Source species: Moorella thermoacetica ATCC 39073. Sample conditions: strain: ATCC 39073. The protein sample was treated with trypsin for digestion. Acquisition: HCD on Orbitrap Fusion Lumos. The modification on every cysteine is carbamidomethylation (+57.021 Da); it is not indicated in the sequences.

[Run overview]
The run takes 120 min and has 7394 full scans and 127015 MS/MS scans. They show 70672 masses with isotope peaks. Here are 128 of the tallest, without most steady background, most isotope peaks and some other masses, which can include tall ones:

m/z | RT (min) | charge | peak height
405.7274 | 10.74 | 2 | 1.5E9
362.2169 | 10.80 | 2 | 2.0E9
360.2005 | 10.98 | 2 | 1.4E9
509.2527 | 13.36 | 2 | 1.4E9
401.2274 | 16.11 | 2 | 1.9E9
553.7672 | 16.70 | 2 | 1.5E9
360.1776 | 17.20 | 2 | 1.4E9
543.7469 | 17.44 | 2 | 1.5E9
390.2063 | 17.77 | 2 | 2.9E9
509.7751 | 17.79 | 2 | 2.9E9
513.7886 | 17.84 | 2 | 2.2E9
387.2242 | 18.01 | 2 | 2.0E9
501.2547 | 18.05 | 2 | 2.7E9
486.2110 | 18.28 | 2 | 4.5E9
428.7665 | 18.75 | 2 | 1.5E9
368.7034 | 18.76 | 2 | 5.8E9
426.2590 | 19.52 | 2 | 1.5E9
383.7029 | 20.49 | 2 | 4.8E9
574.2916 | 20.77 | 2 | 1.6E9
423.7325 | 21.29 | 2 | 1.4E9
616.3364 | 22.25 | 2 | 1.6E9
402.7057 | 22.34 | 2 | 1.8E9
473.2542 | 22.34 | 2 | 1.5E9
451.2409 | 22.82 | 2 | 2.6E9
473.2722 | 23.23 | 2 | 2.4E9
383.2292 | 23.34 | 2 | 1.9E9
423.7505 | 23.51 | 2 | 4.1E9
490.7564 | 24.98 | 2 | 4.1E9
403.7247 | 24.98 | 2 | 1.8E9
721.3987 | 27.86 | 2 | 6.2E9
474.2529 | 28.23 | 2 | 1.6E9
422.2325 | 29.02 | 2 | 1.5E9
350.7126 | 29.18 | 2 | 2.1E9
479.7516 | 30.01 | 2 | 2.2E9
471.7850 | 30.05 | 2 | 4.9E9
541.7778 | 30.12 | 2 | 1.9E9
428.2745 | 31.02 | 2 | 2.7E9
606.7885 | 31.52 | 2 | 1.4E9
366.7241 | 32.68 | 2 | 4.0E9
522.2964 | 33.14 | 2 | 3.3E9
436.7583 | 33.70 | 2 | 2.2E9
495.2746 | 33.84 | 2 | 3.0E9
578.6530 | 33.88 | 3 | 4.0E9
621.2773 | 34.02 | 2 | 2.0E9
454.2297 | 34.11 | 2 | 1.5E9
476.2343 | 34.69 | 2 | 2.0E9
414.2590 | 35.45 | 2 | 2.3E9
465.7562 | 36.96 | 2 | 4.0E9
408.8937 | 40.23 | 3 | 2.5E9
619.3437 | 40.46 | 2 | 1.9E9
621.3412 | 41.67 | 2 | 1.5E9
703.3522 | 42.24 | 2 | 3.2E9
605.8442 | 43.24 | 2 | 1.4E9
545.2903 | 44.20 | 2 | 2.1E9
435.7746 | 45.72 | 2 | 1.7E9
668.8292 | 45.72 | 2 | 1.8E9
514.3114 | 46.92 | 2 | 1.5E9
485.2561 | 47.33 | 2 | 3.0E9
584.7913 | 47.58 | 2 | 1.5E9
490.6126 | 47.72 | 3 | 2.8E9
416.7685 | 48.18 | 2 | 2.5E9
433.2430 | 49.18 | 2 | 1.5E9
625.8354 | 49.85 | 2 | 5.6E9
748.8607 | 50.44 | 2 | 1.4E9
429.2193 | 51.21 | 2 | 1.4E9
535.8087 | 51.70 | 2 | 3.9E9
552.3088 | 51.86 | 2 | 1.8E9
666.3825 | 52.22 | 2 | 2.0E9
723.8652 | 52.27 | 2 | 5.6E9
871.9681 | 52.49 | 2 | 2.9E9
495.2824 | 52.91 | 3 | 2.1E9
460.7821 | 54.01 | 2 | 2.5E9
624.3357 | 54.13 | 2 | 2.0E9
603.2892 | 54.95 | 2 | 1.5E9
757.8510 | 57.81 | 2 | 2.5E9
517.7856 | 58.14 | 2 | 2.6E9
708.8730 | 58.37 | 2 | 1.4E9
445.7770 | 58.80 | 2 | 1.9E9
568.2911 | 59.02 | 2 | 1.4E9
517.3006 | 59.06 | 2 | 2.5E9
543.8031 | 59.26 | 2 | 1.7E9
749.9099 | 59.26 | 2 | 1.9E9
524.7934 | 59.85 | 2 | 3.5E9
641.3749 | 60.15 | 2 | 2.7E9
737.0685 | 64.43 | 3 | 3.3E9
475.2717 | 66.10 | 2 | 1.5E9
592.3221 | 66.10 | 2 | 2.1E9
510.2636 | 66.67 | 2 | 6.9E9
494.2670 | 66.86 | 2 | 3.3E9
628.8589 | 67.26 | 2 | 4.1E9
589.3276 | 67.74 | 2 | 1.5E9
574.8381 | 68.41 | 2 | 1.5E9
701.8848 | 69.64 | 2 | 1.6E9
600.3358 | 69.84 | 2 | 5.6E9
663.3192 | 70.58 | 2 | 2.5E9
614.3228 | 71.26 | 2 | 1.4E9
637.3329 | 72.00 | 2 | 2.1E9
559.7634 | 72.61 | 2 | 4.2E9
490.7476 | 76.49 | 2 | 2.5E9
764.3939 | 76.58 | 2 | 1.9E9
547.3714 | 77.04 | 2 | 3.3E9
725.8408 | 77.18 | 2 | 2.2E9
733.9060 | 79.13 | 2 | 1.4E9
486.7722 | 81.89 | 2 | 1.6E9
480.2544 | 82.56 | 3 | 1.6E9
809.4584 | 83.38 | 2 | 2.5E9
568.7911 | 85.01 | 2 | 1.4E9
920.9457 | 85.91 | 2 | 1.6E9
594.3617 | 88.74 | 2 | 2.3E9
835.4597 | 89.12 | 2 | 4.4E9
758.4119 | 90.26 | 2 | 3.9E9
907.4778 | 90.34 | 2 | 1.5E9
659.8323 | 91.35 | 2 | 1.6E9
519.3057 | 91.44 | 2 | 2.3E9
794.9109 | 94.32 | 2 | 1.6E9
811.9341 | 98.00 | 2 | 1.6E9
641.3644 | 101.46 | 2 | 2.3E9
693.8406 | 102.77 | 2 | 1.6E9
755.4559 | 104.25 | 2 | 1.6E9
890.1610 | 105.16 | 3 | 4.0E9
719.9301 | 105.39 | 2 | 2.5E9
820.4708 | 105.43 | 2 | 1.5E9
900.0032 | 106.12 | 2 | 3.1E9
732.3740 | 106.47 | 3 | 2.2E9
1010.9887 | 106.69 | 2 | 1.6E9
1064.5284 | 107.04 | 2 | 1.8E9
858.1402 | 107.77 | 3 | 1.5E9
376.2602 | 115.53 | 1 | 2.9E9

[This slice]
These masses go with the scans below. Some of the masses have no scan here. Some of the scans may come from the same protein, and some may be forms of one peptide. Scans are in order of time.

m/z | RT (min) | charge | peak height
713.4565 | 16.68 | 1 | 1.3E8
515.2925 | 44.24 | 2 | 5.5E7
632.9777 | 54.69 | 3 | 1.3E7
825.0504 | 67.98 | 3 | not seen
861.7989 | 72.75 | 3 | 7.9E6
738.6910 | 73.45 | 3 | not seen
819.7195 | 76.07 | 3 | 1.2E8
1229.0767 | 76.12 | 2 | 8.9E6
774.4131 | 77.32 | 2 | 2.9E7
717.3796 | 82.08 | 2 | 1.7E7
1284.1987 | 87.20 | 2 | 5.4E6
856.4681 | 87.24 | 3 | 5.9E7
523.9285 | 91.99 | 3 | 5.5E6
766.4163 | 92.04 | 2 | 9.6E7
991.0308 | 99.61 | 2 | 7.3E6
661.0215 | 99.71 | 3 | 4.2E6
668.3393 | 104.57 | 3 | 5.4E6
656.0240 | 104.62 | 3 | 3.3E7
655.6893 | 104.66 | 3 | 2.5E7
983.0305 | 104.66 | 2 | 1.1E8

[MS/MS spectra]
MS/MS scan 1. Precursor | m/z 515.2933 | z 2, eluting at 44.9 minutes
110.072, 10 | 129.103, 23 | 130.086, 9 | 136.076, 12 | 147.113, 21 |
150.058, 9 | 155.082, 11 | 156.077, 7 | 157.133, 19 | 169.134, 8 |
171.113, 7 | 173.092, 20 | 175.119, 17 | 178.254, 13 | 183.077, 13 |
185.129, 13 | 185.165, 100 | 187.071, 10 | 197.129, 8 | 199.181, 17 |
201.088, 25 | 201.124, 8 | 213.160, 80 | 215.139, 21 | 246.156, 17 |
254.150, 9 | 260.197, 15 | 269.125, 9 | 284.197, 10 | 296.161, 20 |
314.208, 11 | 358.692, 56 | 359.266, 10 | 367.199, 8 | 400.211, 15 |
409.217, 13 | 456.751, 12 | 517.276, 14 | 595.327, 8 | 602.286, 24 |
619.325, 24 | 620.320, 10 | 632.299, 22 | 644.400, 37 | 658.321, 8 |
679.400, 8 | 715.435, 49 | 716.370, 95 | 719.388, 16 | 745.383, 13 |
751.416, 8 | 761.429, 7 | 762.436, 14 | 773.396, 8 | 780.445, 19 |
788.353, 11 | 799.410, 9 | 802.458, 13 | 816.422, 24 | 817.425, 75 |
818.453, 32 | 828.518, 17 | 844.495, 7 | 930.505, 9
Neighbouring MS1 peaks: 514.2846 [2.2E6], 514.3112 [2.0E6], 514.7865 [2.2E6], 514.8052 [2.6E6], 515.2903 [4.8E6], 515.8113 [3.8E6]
Top candidate: VLTPGNLGMK (confidence 99%)
Source protein: Cysteine synthase (Moth_1706, Q2RHT1)
Peaks accounted for: y1-H2O = 129.103; y1-NH3 = 130.086; y1 = 147.113; internal-PG = 155.082; internal-LG = 171.113; a2 = 185.165; internal-LT-H2O = 197.129; b2 = 213.160; internal-LT = 215.139; internal-PGN = 269.125; b3 = 314.208; y7^2 = 358.692; y8-H2O^2 = 400.211; y8^2 = 409.217; y9-H2O^2 = 456.751; y6 = 619.325; y7 = 716.370; y8-H2O = 799.410; y8 = 817.425; y9 = 930.505

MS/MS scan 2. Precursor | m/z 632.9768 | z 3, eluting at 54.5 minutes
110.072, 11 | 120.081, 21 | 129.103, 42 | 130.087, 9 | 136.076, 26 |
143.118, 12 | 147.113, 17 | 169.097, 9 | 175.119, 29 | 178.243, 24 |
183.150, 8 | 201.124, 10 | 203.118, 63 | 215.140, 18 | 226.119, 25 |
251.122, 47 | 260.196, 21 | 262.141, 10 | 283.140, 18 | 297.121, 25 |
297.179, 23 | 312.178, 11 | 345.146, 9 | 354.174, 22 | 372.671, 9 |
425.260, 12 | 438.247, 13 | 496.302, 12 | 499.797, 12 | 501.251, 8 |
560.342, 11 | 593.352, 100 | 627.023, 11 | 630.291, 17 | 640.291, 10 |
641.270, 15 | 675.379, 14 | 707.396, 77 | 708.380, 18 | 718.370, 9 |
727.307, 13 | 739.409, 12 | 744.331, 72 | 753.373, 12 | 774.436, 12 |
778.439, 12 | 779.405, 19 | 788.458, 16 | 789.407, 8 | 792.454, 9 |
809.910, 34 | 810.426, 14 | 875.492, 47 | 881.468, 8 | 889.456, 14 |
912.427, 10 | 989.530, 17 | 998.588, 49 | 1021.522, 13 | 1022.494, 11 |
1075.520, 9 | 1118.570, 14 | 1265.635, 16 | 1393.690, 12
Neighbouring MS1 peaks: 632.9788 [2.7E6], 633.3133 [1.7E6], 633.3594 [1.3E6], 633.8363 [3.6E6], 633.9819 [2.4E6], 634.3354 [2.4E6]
Top candidate: FMPQQFENPANPAIHR (confidence 99%)
Source protein: Cysteine synthase (Moth_1706, Q2RHT1)
Peaks accounted for: immonium H = 110.072; immonium F = 120.081; y1 = 175.119; a2 = 251.122; internal-NPA = 283.140; y5^2 = 297.179; y2 = 312.178; y3 = 425.260; y8^2 = 438.247; y4 = 496.302; y5 = 593.352; internal-PQQFE = 630.291; y6 = 707.396; internal-PQQFEN = 744.331; y7 = 778.439; y14^2 = 809.910; y8 = 875.492; y9 = 989.530; y10 = 1118.570; y11 = 1265.635; y12 = 1393.690

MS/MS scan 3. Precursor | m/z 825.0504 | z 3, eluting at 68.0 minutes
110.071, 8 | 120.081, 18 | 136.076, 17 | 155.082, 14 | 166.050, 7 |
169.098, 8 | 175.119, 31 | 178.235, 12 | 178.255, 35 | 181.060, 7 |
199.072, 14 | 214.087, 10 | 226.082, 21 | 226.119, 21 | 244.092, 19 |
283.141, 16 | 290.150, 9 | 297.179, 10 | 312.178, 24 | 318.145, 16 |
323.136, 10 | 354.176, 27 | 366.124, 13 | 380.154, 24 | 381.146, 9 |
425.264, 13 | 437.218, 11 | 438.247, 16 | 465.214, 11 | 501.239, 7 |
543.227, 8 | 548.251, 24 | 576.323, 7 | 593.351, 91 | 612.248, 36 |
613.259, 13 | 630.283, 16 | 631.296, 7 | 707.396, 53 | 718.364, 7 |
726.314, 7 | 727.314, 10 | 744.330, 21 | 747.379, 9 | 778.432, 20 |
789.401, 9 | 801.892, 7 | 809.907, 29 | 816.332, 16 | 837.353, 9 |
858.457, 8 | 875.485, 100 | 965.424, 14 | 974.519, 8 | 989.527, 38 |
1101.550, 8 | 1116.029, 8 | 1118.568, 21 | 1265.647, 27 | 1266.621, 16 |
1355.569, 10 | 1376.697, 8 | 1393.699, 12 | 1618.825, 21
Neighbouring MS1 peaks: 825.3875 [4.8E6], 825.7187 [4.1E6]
Relative to scan 2, this peptide measures about 576.22 Da heavier. Shared peaks include that scan's y7, y8, y8^2, y9, y10, y11, y12 and y14^2.
Top candidate: ENPGYFM[Oxidation]PQQFENPANPAIHR (confidence 99%)
Source protein: Cysteine synthase (Moth_1706, Q2RHT1)
Peaks accounted for: immonium H = 110.071; immonium F = 120.081; immonium Y = 136.076; internal-PG = 155.082; internal-PA = 169.098; y1 = 175.119; b2-H2O = 226.082; internal-PQ = 226.119; b2 = 244.092; internal-NPA = 283.141; y5^2 = 297.179; y2 = 312.178; internal-PGY = 318.145; b3-H2O = 323.136; internal-PQQ = 354.176; b4-H2O = 380.154; y3 = 425.264; y8^2 = 438.247; internal-PGYF = 465.214; y5-NH3 = 576.323; y5 = 593.351; internal-PGYFM[Oxidation] = 612.248; y6 = 707.396; internal-PQQFEN = 744.330; y7 = 778.432; y14^2 = 809.907; y8-NH3 = 858.457; y8 = 875.485; y9 = 989.527; y10-NH3 = 1101.550; y10 = 1118.568; y11 = 1265.647; b11 = 1355.569; y12 = 1393.699; y14 = 1618.825

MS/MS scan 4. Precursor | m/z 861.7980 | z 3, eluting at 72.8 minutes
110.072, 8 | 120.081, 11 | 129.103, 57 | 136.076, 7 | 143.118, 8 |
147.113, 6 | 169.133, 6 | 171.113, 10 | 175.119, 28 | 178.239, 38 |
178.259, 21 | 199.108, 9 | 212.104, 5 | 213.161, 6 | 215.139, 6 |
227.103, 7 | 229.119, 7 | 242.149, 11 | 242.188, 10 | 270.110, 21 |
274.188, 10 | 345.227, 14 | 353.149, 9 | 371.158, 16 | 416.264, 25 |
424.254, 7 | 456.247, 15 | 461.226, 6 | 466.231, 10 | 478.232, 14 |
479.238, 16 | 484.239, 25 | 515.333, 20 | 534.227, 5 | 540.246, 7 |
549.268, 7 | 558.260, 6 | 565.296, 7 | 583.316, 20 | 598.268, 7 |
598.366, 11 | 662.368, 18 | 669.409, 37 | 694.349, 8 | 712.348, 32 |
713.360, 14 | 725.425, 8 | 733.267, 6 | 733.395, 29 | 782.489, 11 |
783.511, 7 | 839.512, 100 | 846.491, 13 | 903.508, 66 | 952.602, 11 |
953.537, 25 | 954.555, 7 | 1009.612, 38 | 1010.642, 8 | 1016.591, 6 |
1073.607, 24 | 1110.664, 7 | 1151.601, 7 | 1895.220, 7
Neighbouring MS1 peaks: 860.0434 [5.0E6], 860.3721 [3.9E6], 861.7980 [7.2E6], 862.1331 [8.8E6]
Top candidate: LKPGDTIVEPTSGNTGIGLAM[Oxidation]VAAVR (confidence 99%)
Source protein: Cysteine synthase (Moth_1706, Q2RHT1)
Peaks accounted for: y1 = 175.119; internal-GLA = 242.149; b2 = 242.188; internal-PGD = 270.110; y2 = 274.188; y3 = 345.227; internal-PGDT = 371.158; y4 = 416.264; internal-PGDTI = 484.239; y5 = 515.333; y6-CH4SO = 598.366; y6 = 662.368; y7-CH4SO = 669.409; b7 = 725.425; y7 = 733.395; y8-CH4SO = 782.489; y9-CH4SO = 839.512; y8 = 846.491; y9 = 903.508; y10-CH4SO = 952.602; b9 = 953.537; y10 = 1016.591; y11 = 1073.607; y12-CH4SO = 1110.664

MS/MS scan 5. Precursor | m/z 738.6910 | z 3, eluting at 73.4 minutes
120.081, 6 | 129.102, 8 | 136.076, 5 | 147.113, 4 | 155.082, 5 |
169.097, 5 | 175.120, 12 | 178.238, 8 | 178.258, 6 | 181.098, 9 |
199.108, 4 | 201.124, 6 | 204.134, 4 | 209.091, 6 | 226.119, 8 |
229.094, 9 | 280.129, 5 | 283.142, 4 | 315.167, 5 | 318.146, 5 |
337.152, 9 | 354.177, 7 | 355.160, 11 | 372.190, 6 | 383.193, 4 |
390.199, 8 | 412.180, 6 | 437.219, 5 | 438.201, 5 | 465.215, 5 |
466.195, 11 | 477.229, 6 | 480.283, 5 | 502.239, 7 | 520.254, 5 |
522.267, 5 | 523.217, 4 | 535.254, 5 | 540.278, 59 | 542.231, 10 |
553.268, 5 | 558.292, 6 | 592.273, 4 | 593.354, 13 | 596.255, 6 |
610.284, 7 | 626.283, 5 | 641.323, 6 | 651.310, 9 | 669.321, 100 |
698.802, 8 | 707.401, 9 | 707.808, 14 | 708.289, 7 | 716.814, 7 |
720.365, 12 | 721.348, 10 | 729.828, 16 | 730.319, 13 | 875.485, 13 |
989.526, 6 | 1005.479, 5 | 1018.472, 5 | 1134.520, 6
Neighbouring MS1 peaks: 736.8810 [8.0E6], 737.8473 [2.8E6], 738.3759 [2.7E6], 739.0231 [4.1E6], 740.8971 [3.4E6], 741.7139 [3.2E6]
Against scan 2, the neutral mass is about 317.14 Da heavier. Recurring here: that scan's y1, y5, y6, y8 and y9.
Top candidate: PGYFMPQQFENPANPAIHR (confidence 90%)
Source protein: Cysteine synthase (Moth_1706, Q2RHT1)
Peaks accounted for: immonium F = 120.081; immonium Y = 136.076; b2 = 155.082; y1 = 175.120; b3 = 318.146; a4 = 437.219; b4 = 465.215; y5 = 593.354; b5 = 596.255; y6 = 707.401; y8 = 875.485; y9 = 989.526

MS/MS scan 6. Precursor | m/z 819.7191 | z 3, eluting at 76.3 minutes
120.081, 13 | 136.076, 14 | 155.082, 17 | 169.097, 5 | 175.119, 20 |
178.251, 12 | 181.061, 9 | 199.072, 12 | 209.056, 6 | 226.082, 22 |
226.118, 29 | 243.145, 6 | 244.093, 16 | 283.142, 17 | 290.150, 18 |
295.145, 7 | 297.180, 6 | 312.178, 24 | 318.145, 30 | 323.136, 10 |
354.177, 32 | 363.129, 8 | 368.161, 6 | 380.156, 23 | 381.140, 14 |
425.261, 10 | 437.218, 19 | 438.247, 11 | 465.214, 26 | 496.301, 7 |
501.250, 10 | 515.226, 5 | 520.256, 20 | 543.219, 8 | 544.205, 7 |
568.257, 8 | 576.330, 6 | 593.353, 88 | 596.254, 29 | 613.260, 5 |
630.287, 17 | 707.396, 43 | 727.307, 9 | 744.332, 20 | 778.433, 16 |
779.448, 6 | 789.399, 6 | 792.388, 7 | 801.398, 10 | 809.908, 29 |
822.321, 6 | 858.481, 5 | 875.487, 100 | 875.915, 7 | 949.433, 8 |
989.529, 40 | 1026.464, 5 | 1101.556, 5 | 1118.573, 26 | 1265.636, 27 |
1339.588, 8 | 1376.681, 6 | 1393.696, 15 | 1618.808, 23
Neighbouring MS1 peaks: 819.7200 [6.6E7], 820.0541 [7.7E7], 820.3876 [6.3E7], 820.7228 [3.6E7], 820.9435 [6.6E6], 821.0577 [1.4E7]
Relative to scan 3, the neutral mass is about 15.99 Da lighter. Shared peaks include that scan's y8, y8^2, y9, y10, y11, y12, y14 and y14^2. Shifted by that mass: scan 3's b11 to 1339.588.
Top candidate: ENPGYFMPQQFENPANPAIHR (confidence 99%)
Source protein: Cysteine synthase (Moth_1706, Q2RHT1)
Peaks accounted for: immonium F = 120.081; immonium Y = 136.076; internal-PG = 155.082; internal-PA = 169.097; y1 = 175.119; b2-H2O = 226.082; internal-PQ = 226.118; b2 = 244.093; internal-NPA = 283.142; y5^2 = 297.180; y2 = 312.178; internal-PGY = 318.145; b3-H2O = 323.136; internal-PQQ = 354.177; internal-GYF = 368.161; b4-H2O = 380.156; b4-NH3 = 381.140; y3 = 425.261; y8^2 = 438.247; internal-PGYF = 465.214; y4 = 496.301; internal-PQQF = 501.250; b5-H2O = 543.219; b5-NH3 = 544.205; y5-NH3 = 576.330; y5 = 593.353; internal-PGYFM = 596.254; internal-PQQFE = 630.287; y6 = 707.396; internal-PQQFEN = 744.332; y7 = 778.433; y14-NH3^2 = 801.398; y14^2 = 809.908; b7-NH3 = 822.321; y8 = 875.487; y9 = 989.529; y10 = 1118.573; y11 = 1265.636; b11 = 1339.588; y12-NH3 = 1376.681; y12 = 1393.696; y14 = 1618.808

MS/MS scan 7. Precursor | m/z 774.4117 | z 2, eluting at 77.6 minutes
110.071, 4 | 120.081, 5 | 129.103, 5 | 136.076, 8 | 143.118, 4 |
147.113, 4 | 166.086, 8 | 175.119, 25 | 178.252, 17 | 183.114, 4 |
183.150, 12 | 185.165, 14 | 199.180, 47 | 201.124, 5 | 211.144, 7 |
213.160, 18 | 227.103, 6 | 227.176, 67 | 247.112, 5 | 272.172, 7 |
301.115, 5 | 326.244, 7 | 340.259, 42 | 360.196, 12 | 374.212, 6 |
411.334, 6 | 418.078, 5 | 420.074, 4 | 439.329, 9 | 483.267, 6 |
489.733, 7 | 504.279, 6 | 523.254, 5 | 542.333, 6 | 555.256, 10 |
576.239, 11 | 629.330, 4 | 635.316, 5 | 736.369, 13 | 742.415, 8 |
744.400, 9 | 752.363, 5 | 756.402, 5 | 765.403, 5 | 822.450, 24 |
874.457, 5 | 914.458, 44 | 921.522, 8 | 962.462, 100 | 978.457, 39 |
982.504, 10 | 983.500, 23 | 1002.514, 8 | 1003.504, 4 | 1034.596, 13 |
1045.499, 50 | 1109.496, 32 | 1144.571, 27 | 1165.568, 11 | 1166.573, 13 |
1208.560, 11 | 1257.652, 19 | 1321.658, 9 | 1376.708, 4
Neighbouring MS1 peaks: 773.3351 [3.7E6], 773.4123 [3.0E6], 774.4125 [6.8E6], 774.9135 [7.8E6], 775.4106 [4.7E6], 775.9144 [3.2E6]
Top candidate: LILVM[Oxidation]PETMSIER (confidence 85%); else LILVMPETM[Oxidation]SIER (confidence 10%)
Source protein: Cysteine synthase (Moth_1706, Q2RHT1)
Peaks accounted for (first sequence): y1 = 175.119; internal-SI-H2O = 183.114; internal-LV-CO = 185.165; a2 = 199.180; internal-SI = 201.124; internal-LV = 213.160; internal-PE = 227.103; b2 = 227.176; internal-VM[Oxidation] = 247.112; internal-ILV = 326.244; b3 = 340.259; internal-LVM[Oxidation] = 360.196; a4 = 411.334; b4 = 439.329; y4 = 504.279; y9-CH4SO^2 = 523.254; y9^2 = 555.256; y5 = 635.316; y6 = 736.369; p-CH4SO^2 = 742.415; p-H2O^2 = 765.403; y8 = 962.462; y9-CH4SO = 1045.499; y9 = 1109.496; y10-CH4SO = 1144.571; y10 = 1208.560; y11-CH4SO = 1257.652; y11 = 1321.658

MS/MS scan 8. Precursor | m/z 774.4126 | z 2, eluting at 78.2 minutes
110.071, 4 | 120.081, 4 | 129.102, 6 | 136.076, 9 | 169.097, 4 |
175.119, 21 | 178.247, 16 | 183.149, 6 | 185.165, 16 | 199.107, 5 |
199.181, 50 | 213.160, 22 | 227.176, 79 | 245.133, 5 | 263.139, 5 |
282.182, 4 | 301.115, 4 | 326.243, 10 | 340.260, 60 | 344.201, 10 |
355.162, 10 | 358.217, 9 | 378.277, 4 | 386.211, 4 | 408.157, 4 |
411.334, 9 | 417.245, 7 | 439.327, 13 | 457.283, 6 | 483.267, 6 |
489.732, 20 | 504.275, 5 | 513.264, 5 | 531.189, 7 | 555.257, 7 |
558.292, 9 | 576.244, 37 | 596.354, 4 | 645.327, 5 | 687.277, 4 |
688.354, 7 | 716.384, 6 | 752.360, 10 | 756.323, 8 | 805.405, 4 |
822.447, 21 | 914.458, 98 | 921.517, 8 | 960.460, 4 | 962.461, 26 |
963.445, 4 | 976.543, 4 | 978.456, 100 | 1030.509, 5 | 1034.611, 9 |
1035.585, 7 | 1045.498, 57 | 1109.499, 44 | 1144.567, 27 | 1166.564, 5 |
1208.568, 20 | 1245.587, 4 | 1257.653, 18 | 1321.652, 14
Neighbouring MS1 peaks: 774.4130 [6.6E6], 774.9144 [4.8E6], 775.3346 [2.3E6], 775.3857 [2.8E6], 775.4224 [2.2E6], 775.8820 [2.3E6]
Same precursor as scan 7. A modification may sit on another residue here, which would move the fragments between the two sites. Shared peaks include that scan's b3, b4, y1, y4, y9, y9^2, y10 and y11.
Top candidate: LILVMPETM[Oxidation]SIER (confidence 99%)
Source protein: Cysteine synthase (Moth_1706, Q2RHT1)
Peaks accounted for: y1 = 175.119; internal-LV-CO = 185.165; a2 = 199.181; internal-LV = 213.160; b2 = 227.176; internal-ILV = 326.243; b3 = 340.260; internal-LVM = 344.201; a4 = 411.334; y3 = 417.245; b4 = 439.327; internal-ILVM = 457.283; y8^2 = 489.732; y4 = 504.275; y9^2 = 555.257; y6 = 752.360; y8-CH4SO = 914.458; y8 = 978.456; y9-CH4SO = 1045.498; y9 = 1109.499; y10-CH4SO = 1144.567; y10 = 1208.568; y11-CH4SO = 1257.653; y11 = 1321.652

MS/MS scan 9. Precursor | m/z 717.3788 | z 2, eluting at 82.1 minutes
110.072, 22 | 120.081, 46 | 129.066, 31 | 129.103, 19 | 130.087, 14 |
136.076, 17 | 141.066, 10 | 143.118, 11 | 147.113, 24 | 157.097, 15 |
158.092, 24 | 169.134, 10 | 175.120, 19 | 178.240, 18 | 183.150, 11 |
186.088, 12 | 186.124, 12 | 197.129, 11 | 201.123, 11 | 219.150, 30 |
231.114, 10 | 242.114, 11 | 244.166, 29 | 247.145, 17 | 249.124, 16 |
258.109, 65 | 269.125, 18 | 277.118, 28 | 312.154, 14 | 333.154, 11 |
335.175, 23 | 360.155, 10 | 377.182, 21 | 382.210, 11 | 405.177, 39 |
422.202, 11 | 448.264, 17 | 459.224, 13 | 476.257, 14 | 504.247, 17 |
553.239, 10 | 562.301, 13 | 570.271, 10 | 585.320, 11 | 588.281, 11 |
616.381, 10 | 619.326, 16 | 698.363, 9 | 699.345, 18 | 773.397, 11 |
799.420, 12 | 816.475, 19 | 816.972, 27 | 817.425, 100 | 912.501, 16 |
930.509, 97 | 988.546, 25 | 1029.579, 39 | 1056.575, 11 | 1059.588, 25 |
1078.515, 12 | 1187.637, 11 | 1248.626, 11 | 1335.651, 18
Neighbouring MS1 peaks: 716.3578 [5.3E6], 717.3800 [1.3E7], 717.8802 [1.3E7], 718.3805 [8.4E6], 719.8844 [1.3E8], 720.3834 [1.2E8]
Relative to scan 1, the neutral mass is about 404.17 Da heavier. Recurring here: that scan's y1, y6, y8 and y9.
Top candidate: GAEFVLTPGNLGMK (confidence 99%)
Source protein: Cysteine synthase (Moth_1706, Q2RHT1)
Peaks accounted for: immonium F = 120.081; b2 = 129.066; y1-H2O = 129.103; y1-NH3 = 130.087; y1 = 147.113; internal-FV-CO = 219.150; internal-FV = 247.145; internal-EF-CO = 249.124; b3 = 258.109; internal-PGN = 269.125; internal-EF = 277.118; y3 = 335.175; a4 = 377.182; internal-PGNL = 382.210; b4 = 405.177; y4 = 448.264; b5 = 504.247; y5 = 562.301; internal-PGNLGM = 570.271; y6 = 619.326; y7-NH3 = 699.345; y8-H2O = 799.420; y8 = 817.425; y9-H2O = 912.501; y9 = 930.509; y10 = 1029.579

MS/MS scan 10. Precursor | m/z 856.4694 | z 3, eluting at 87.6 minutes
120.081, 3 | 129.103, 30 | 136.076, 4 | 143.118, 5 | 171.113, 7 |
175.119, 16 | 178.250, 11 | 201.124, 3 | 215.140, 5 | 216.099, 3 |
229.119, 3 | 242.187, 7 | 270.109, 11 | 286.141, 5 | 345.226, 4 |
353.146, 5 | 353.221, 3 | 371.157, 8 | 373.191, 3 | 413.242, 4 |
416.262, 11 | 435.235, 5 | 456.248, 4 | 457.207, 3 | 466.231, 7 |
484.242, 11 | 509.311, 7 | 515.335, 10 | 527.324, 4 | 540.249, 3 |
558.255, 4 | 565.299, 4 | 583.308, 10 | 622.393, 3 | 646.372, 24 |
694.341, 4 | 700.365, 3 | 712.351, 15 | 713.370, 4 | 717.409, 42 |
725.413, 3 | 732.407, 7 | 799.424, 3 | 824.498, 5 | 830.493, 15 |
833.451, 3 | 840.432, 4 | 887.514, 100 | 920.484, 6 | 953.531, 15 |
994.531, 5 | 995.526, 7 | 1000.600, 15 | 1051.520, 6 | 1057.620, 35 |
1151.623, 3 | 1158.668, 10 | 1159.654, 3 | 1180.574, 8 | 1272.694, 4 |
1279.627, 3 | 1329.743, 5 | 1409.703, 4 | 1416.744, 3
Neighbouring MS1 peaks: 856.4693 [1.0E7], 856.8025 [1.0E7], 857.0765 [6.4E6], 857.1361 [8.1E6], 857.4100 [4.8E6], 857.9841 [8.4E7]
Compared with scan 4, the neutral mass is about 15.99 Da lighter. Shared peaks include scan 4's b2, b7, b9, y1, y3, y4 and y5. Moved by the same mass: scan 4's y6 to 646.372, y7 to 717.409, y8 to 830.493, y9 to 887.514, y10 to 1000.600.
Top candidate: LKPGDTIVEPTSGNTGIGLAMVAAVR (confidence 99%)
Source protein: Cysteine synthase (Moth_1706, Q2RHT1)
Peaks accounted for: internal-GI-CO = 143.118; internal-GI = 171.113; y1 = 175.119; internal-VE-CO = 201.124; internal-TI = 215.140; internal-NT = 216.099; internal-VE = 229.119; b2 = 242.187; internal-PGD = 270.109; internal-PTS = 286.141; y3 = 345.226; internal-PGDT = 371.157; internal-GLAM = 373.191; y4 = 416.262; internal-PTSGN = 457.207; internal-PGDTI = 484.242; y5 = 515.335; internal-PTSGNT = 558.255; internal-PGDTIV = 583.308; y6 = 646.372; y15-NH3^2 = 700.365; y7 = 717.409; b7 = 725.413; y17-NH3^2 = 799.424; b8 = 824.498; y8 = 830.493; y9 = 887.514; b9 = 953.531; y10 = 1000.600; y11 = 1057.620; b11 = 1151.623; y12 = 1158.668; y13 = 1272.694; y14 = 1329.743

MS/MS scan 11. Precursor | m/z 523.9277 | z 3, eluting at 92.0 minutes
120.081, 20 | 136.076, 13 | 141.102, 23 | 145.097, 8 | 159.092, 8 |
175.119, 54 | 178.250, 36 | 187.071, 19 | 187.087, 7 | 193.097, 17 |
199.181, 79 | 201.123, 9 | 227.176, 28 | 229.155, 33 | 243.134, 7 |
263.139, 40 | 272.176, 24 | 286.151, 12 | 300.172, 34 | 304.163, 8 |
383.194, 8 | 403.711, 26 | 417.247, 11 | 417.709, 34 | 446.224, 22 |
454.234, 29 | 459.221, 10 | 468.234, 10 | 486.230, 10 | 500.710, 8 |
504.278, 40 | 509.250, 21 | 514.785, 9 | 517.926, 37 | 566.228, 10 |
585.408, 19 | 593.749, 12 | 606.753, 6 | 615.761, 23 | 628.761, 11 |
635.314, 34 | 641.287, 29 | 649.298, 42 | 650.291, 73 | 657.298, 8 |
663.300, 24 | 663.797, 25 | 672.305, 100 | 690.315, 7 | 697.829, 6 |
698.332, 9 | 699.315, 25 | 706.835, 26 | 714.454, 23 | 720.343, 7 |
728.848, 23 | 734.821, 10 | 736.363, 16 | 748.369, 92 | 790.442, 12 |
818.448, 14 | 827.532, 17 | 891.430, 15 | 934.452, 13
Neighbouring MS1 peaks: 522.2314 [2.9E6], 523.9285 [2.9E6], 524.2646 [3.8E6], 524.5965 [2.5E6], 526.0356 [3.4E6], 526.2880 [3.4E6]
Compared with scan 8, this peptide measures about 21.95 Da heavier. Shared peaks include scan 8's b2, y1, y3 and y4. Shifted by that mass, divided by the ion's charge: that scan's y8^2 to 500.710, y9^2 to 566.228.
Top candidate: LILVMPETMSIER + a calcium ion in place of two protons (+37.947 Da) (site open) (confidence 90%)
Source protein: Cysteine synthase (Moth_1706, Q2RHT1)
Peaks accounted for: y1 = 175.119; a2 = 199.181; b2 = 227.176; y2-H2O = 286.151; y2 = 304.163; y3 = 417.247; y12^3 = 486.230; y8^2 = 500.710; y4 = 504.278; p-H2O^3 = 517.926; y9^2 = 566.228; y10-H2O^2 = 606.753; y10^2 = 615.761; y5 = 635.314; y11-H2O^2 = 663.300; y11-NH3^2 = 663.797; y11^2 = 672.305; y12-NH3^2 = 720.343; y12^2 = 728.848; y6 = 736.363

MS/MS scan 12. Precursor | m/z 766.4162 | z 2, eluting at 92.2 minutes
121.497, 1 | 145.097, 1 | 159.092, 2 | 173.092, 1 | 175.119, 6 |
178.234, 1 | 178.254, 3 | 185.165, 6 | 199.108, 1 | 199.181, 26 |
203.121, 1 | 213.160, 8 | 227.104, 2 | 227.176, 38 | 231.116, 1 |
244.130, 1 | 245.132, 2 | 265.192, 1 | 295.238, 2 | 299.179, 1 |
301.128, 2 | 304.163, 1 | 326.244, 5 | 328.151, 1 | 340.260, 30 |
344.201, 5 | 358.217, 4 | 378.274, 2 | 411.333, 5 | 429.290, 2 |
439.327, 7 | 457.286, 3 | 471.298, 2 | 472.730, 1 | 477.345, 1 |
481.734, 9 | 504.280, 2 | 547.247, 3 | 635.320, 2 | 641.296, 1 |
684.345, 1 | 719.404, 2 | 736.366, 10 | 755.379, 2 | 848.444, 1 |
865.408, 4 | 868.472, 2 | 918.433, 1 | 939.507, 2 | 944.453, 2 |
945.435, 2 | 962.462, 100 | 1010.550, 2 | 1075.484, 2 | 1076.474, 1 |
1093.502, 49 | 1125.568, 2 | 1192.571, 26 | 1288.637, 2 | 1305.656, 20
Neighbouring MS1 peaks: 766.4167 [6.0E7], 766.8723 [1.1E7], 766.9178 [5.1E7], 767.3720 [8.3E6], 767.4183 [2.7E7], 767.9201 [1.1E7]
Relative to scan 7, the neutral mass is about 15.99 Da lighter. The peaks in common include scan 7's b2, b3, b4, y1, y4, y5, y6 and y8. Moved by the same mass: scan 7's y9 to 1093.502, y10 to 1192.571, y11 to 1305.656.
Top candidate: LILVMPETMSIER (confidence 99%)
Source protein: Cysteine synthase (Moth_1706, Q2RHT1)
Peaks accounted for: y1 = 175.119; internal-LV-CO = 185.165; internal-PE-CO = 199.108; a2 = 199.181; internal-VM-CO = 203.121; internal-LV = 213.160; internal-PE = 227.104; b2 = 227.176; internal-VM = 231.116; y2 = 304.163; internal-ILV = 326.244; internal-PET = 328.151; b3 = 340.260; internal-LVM = 344.201; a4 = 411.333; b4 = 439.327; internal-ILVM = 457.286; y8-H2O^2 = 472.730; y8^2 = 481.734; y4 = 504.280; y5 = 635.320; y6 = 736.366; y7 = 865.408; y8-H2O = 944.453; y8-NH3 = 945.435; y8 = 962.462; b9-H2O = 1010.550; y9-H2O = 1075.484; y9-NH3 = 1076.474; y9 = 1093.502; y10 = 1192.571; y11-NH3 = 1288.637; y11 = 1305.656

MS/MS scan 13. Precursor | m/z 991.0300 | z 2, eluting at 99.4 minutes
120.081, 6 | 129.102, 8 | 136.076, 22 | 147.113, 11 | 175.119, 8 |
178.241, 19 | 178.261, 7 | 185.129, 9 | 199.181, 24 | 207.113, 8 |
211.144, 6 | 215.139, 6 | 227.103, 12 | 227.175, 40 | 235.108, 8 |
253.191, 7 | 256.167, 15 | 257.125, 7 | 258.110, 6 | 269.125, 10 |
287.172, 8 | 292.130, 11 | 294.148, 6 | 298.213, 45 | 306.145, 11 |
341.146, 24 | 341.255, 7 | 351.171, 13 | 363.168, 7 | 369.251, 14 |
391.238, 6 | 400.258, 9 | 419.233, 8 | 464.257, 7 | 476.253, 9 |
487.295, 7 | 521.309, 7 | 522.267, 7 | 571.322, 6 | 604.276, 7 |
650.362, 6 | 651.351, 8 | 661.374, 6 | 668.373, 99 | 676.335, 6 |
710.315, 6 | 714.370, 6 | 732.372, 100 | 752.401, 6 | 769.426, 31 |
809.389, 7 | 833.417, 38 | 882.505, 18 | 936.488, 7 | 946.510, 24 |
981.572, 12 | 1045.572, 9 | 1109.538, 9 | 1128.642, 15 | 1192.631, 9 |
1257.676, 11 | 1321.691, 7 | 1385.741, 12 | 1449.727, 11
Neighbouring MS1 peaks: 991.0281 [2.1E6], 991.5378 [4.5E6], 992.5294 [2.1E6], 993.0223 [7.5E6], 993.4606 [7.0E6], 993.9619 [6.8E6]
Top candidate: LLAAYGAEFVLTPGNLGM[Oxidation]K (confidence 99%)
Source protein: Cysteine synthase (Moth_1706, Q2RHT1)
Peaks accounted for: immonium F = 120.081; y1-H2O = 129.102; immonium Y = 136.076; y1 = 147.113; internal-LA = 185.129; a2 = 199.181; internal-AY-CO = 207.113; internal-LT = 215.139; b2 = 227.175; internal-AY = 235.108; internal-LAA = 256.167; internal-GAE = 258.110; internal-PGN = 269.125; y3-CH4SO = 287.172; internal-AYG = 292.130; y2 = 294.148; b3 = 298.213; internal-AAY = 306.145; a4 = 341.255; y3 = 351.171; internal-AAYG = 363.168; b4 = 369.251; y4-CH4SO = 400.258; internal-LAAY = 419.233; y4 = 464.257; b6-H2O = 571.322; y7-CH4SO = 668.373; y7 = 732.372; y8-CH4SO = 769.426; y8 = 833.417; y9-CH4SO = 882.505; b9 = 936.488; y9 = 946.510; y10-CH4SO = 981.572; y10 = 1045.572; y11-CH4SO = 1128.642; y11 = 1192.631; y12 = 1321.691; b14-H2O = 1385.741; y14 = 1449.727

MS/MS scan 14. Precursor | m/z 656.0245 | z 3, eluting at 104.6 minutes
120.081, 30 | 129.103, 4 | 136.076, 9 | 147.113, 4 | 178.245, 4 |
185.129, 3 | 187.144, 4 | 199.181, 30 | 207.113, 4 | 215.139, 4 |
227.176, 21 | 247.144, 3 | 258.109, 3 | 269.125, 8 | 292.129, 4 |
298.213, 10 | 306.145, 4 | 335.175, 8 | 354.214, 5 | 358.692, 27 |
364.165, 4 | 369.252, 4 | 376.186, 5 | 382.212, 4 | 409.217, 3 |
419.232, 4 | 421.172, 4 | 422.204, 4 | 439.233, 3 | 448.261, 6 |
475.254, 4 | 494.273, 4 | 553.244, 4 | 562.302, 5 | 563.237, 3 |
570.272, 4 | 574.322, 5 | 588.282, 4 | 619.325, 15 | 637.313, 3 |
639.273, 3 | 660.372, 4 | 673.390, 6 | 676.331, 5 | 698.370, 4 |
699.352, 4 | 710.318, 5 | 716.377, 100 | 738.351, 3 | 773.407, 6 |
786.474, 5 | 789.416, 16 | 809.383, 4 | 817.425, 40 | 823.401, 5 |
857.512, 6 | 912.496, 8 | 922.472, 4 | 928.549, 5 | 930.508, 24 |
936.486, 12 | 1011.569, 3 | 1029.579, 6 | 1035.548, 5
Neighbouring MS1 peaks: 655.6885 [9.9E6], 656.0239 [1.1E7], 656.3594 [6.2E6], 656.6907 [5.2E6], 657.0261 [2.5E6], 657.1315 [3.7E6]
Top candidate: LLAAYGAEFVLTPGNLGMK with an M+1 precursor (confidence 99%)
Source protein: Cysteine synthase (Moth_1706, Q2RHT1)
Peaks accounted for: immonium F = 120.081; y1-H2O = 129.103; immonium Y = 136.076; y1 = 147.113; internal-LA = 185.129; internal-LT-CO = 187.144; a2 = 199.181; internal-LT = 215.139; b2 = 227.176; internal-FV = 247.144; internal-GAE = 258.109; internal-PGN = 269.125; internal-AYG = 292.129; b3 = 298.213; internal-AAY = 306.145; y3 = 335.175; y7^2 = 358.692; b4 = 369.252; internal-EFV = 376.186; internal-PGNL = 382.212; y8^2 = 409.217; internal-LAAY = 419.232; internal-YGAE = 421.172; internal-PGNLG = 439.233; y4 = 448.261; y5 = 562.302; internal-PGNLGM = 570.272; y6 = 619.325; b7 = 660.372; y7-NH3 = 699.352; y7 = 716.377; b8 = 789.416; y8 = 817.425; y9-H2O = 912.496; y9 = 930.508; b9 = 936.486; y10-H2O = 1011.569; y10 = 1029.579; b10 = 1035.548

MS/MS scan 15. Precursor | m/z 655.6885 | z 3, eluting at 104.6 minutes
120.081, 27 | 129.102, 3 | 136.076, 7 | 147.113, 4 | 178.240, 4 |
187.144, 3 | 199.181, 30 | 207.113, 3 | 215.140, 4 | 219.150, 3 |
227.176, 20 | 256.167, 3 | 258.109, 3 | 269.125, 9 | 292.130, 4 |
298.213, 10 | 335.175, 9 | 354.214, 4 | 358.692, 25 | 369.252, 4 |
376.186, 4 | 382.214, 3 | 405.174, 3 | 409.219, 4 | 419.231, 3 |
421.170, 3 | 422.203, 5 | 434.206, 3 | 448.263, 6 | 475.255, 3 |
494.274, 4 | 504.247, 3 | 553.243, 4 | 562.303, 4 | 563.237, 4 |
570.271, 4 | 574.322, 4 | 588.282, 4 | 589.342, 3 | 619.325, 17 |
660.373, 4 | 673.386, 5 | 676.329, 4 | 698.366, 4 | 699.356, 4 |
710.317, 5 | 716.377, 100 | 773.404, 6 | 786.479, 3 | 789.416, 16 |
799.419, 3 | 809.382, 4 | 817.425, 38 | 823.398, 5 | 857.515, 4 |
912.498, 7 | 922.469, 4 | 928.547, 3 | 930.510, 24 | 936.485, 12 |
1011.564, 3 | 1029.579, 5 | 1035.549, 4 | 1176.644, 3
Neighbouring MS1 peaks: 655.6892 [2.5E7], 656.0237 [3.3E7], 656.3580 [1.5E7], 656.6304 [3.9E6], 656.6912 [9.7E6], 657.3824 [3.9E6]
Relative to scan 13, the neutral mass is about 16.00 Da lighter. Recurring here: that scan's b2, b3, b4, b9 and y1. Shifted by that mass: scan 13's y3 to 335.175, y4 to 448.263, y7 to 716.377, y8 to 817.425, y9 to 930.510.
Top candidate: LLAAYGAEFVLTPGNLGMK (confidence 99%)
Source protein: Cysteine synthase (Moth_1706, Q2RHT1)
Peaks accounted for: immonium F = 120.081; y1-H2O = 129.102; immonium Y = 136.076; y1 = 147.113; internal-LT-CO = 187.144; a2 = 199.181; internal-LT = 215.140; b2 = 227.176; internal-LAA = 256.167; internal-GAE = 258.109; internal-PGN = 269.125; internal-AYG = 292.130; b3 = 298.213; y3 = 335.175; y7^2 = 358.692; b4 = 369.252; internal-GAEF = 405.174; y8^2 = 409.219; internal-LAAY = 419.231; internal-YGAE = 421.170; y4 = 448.263; y5 = 562.303; internal-PGNLGM = 570.271; y6 = 619.325; b7 = 660.373; y7-NH3 = 699.356; y7 = 716.377; b8 = 789.416; y8-H2O = 799.419; y8 = 817.425; y9-H2O = 912.498; y9 = 930.510; b9 = 936.485; y10-H2O = 1011.564; y10 = 1029.579; b10 = 1035.549; y11 = 1176.644
Further peaks fit a co-eluting peptide: FSFAALVVVGDGK, 2+, precursor 655.36. Ions: y4 = 376.186; y5 = 475.255; y6 = 574.322; y7 = 673.386; y8 = 786.479; y9 = 857.515; y10 = 928.547

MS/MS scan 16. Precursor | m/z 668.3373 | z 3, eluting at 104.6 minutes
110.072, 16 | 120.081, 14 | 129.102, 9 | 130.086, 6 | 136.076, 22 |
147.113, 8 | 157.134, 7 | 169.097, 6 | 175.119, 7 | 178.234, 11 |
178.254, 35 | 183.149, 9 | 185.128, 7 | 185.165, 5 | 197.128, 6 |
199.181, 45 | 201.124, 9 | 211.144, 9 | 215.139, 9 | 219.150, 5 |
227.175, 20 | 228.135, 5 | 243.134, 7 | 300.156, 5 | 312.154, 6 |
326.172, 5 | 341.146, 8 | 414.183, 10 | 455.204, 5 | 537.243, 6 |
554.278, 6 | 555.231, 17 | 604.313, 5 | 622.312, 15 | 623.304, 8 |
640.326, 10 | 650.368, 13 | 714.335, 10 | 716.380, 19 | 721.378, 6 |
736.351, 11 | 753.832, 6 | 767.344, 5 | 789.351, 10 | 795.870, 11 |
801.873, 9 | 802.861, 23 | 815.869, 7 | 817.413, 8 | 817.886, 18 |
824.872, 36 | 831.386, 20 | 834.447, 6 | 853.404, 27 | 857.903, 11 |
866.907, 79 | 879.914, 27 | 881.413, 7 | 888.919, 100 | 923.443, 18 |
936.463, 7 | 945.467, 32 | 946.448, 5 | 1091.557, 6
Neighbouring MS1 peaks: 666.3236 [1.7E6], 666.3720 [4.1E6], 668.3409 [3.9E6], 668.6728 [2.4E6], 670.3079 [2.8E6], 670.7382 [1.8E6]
Top candidate: LLAAYGAEFVLTPGNLGMK with a calcium ion in place of two protons (+37.947 Da) (unlocalised) (confidence 40%)
Source protein: Cysteine synthase (Moth_1706, Q2RHT1), if the peptide is right
Peaks accounted for: immonium F = 120.081; y1-H2O = 129.102; y1-NH3 = 130.086; immonium Y = 136.076; y1 = 147.113; a2 = 199.181; b2 = 227.175; y7 = 716.380; y14^2 = 736.351; y8 = 817.413; y15^2 = 817.886; y16^2 = 853.404; y17-H2O^2 = 879.914; y17^2 = 888.919; y18-H2O^2 = 936.463; y18^2 = 945.467

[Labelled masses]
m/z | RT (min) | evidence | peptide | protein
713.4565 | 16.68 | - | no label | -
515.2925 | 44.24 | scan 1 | VLTPGNLGMK | Cysteine synthase (Q2RHT1)
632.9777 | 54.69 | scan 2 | FMPQQFENPANPAIHR | Cysteine synthase (Q2RHT1)
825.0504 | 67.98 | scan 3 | ENPGYFM[Oxidation]PQQFENPANPAIHR | Cysteine synthase (Q2RHT1)
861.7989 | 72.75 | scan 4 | LKPGDTIVEPTSGNTGIGLAM[Oxidation]VAAVR | Cysteine synthase (Q2RHT1)
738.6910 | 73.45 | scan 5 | PGYFMPQQFENPANPAIHR | Cysteine synthase (Q2RHT1)
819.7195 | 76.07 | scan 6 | ENPGYFMPQQFENPANPAIHR | Cysteine synthase (Q2RHT1)
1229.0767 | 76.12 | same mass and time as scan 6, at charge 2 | ENPGYFMPQQFENPANPAIHR | Cysteine synthase (Q2RHT1)
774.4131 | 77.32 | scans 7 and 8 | LILVMPETM[Oxidation]SIER | Cysteine synthase (Q2RHT1)
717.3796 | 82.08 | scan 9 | GAEFVLTPGNLGMK | Cysteine synthase (Q2RHT1)
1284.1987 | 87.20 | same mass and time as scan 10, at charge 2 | LKPGDTIVEPTSGNTGIGLAMVAAVR | Cysteine synthase (Q2RHT1)
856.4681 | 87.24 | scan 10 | LKPGDTIVEPTSGNTGIGLAMVAAVR | Cysteine synthase (Q2RHT1)
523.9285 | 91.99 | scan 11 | LILVMPETMSIER with a calcium ion in place of two protons (+37.947 Da); the site is not settled | Cysteine synthase (Q2RHT1)
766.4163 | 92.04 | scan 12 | LILVMPETMSIER | Cysteine synthase (Q2RHT1)
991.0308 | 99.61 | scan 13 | LLAAYGAEFVLTPGNLGM[Oxidation]K | Cysteine synthase (Q2RHT1)
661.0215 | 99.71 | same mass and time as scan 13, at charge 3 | LLAAYGAEFVLTPGNLGM[Oxidation]K | Cysteine synthase (Q2RHT1)
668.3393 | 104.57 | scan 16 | LLAAYGAEFVLTPGNLGMK plus a calcium ion in place of two protons (+37.947 Da), site not determined (only a guess) | Cysteine synthase (Q2RHT1), if the peptide is right
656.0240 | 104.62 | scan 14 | LLAAYGAEFVLTPGNLGMK with an M+1 precursor | Cysteine synthase (Q2RHT1)
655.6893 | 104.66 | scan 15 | LLAAYGAEFVLTPGNLGMK | Cysteine synthase (Q2RHT1)
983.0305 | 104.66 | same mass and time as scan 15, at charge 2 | LLAAYGAEFVLTPGNLGMK | Cysteine synthase (Q2RHT1)

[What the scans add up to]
- Scans 1, 2, 3, 4, 5, 6, 7, 8, 9, 10, 11, 12, 13, 14 and 15: 8 peptides of Cysteine synthase (Moth_1706, Q2RHT1). These scans cover residues 60-85, 89-101, 104-122 and 134-154 of its 306 residues. Scan 16 may belong here too.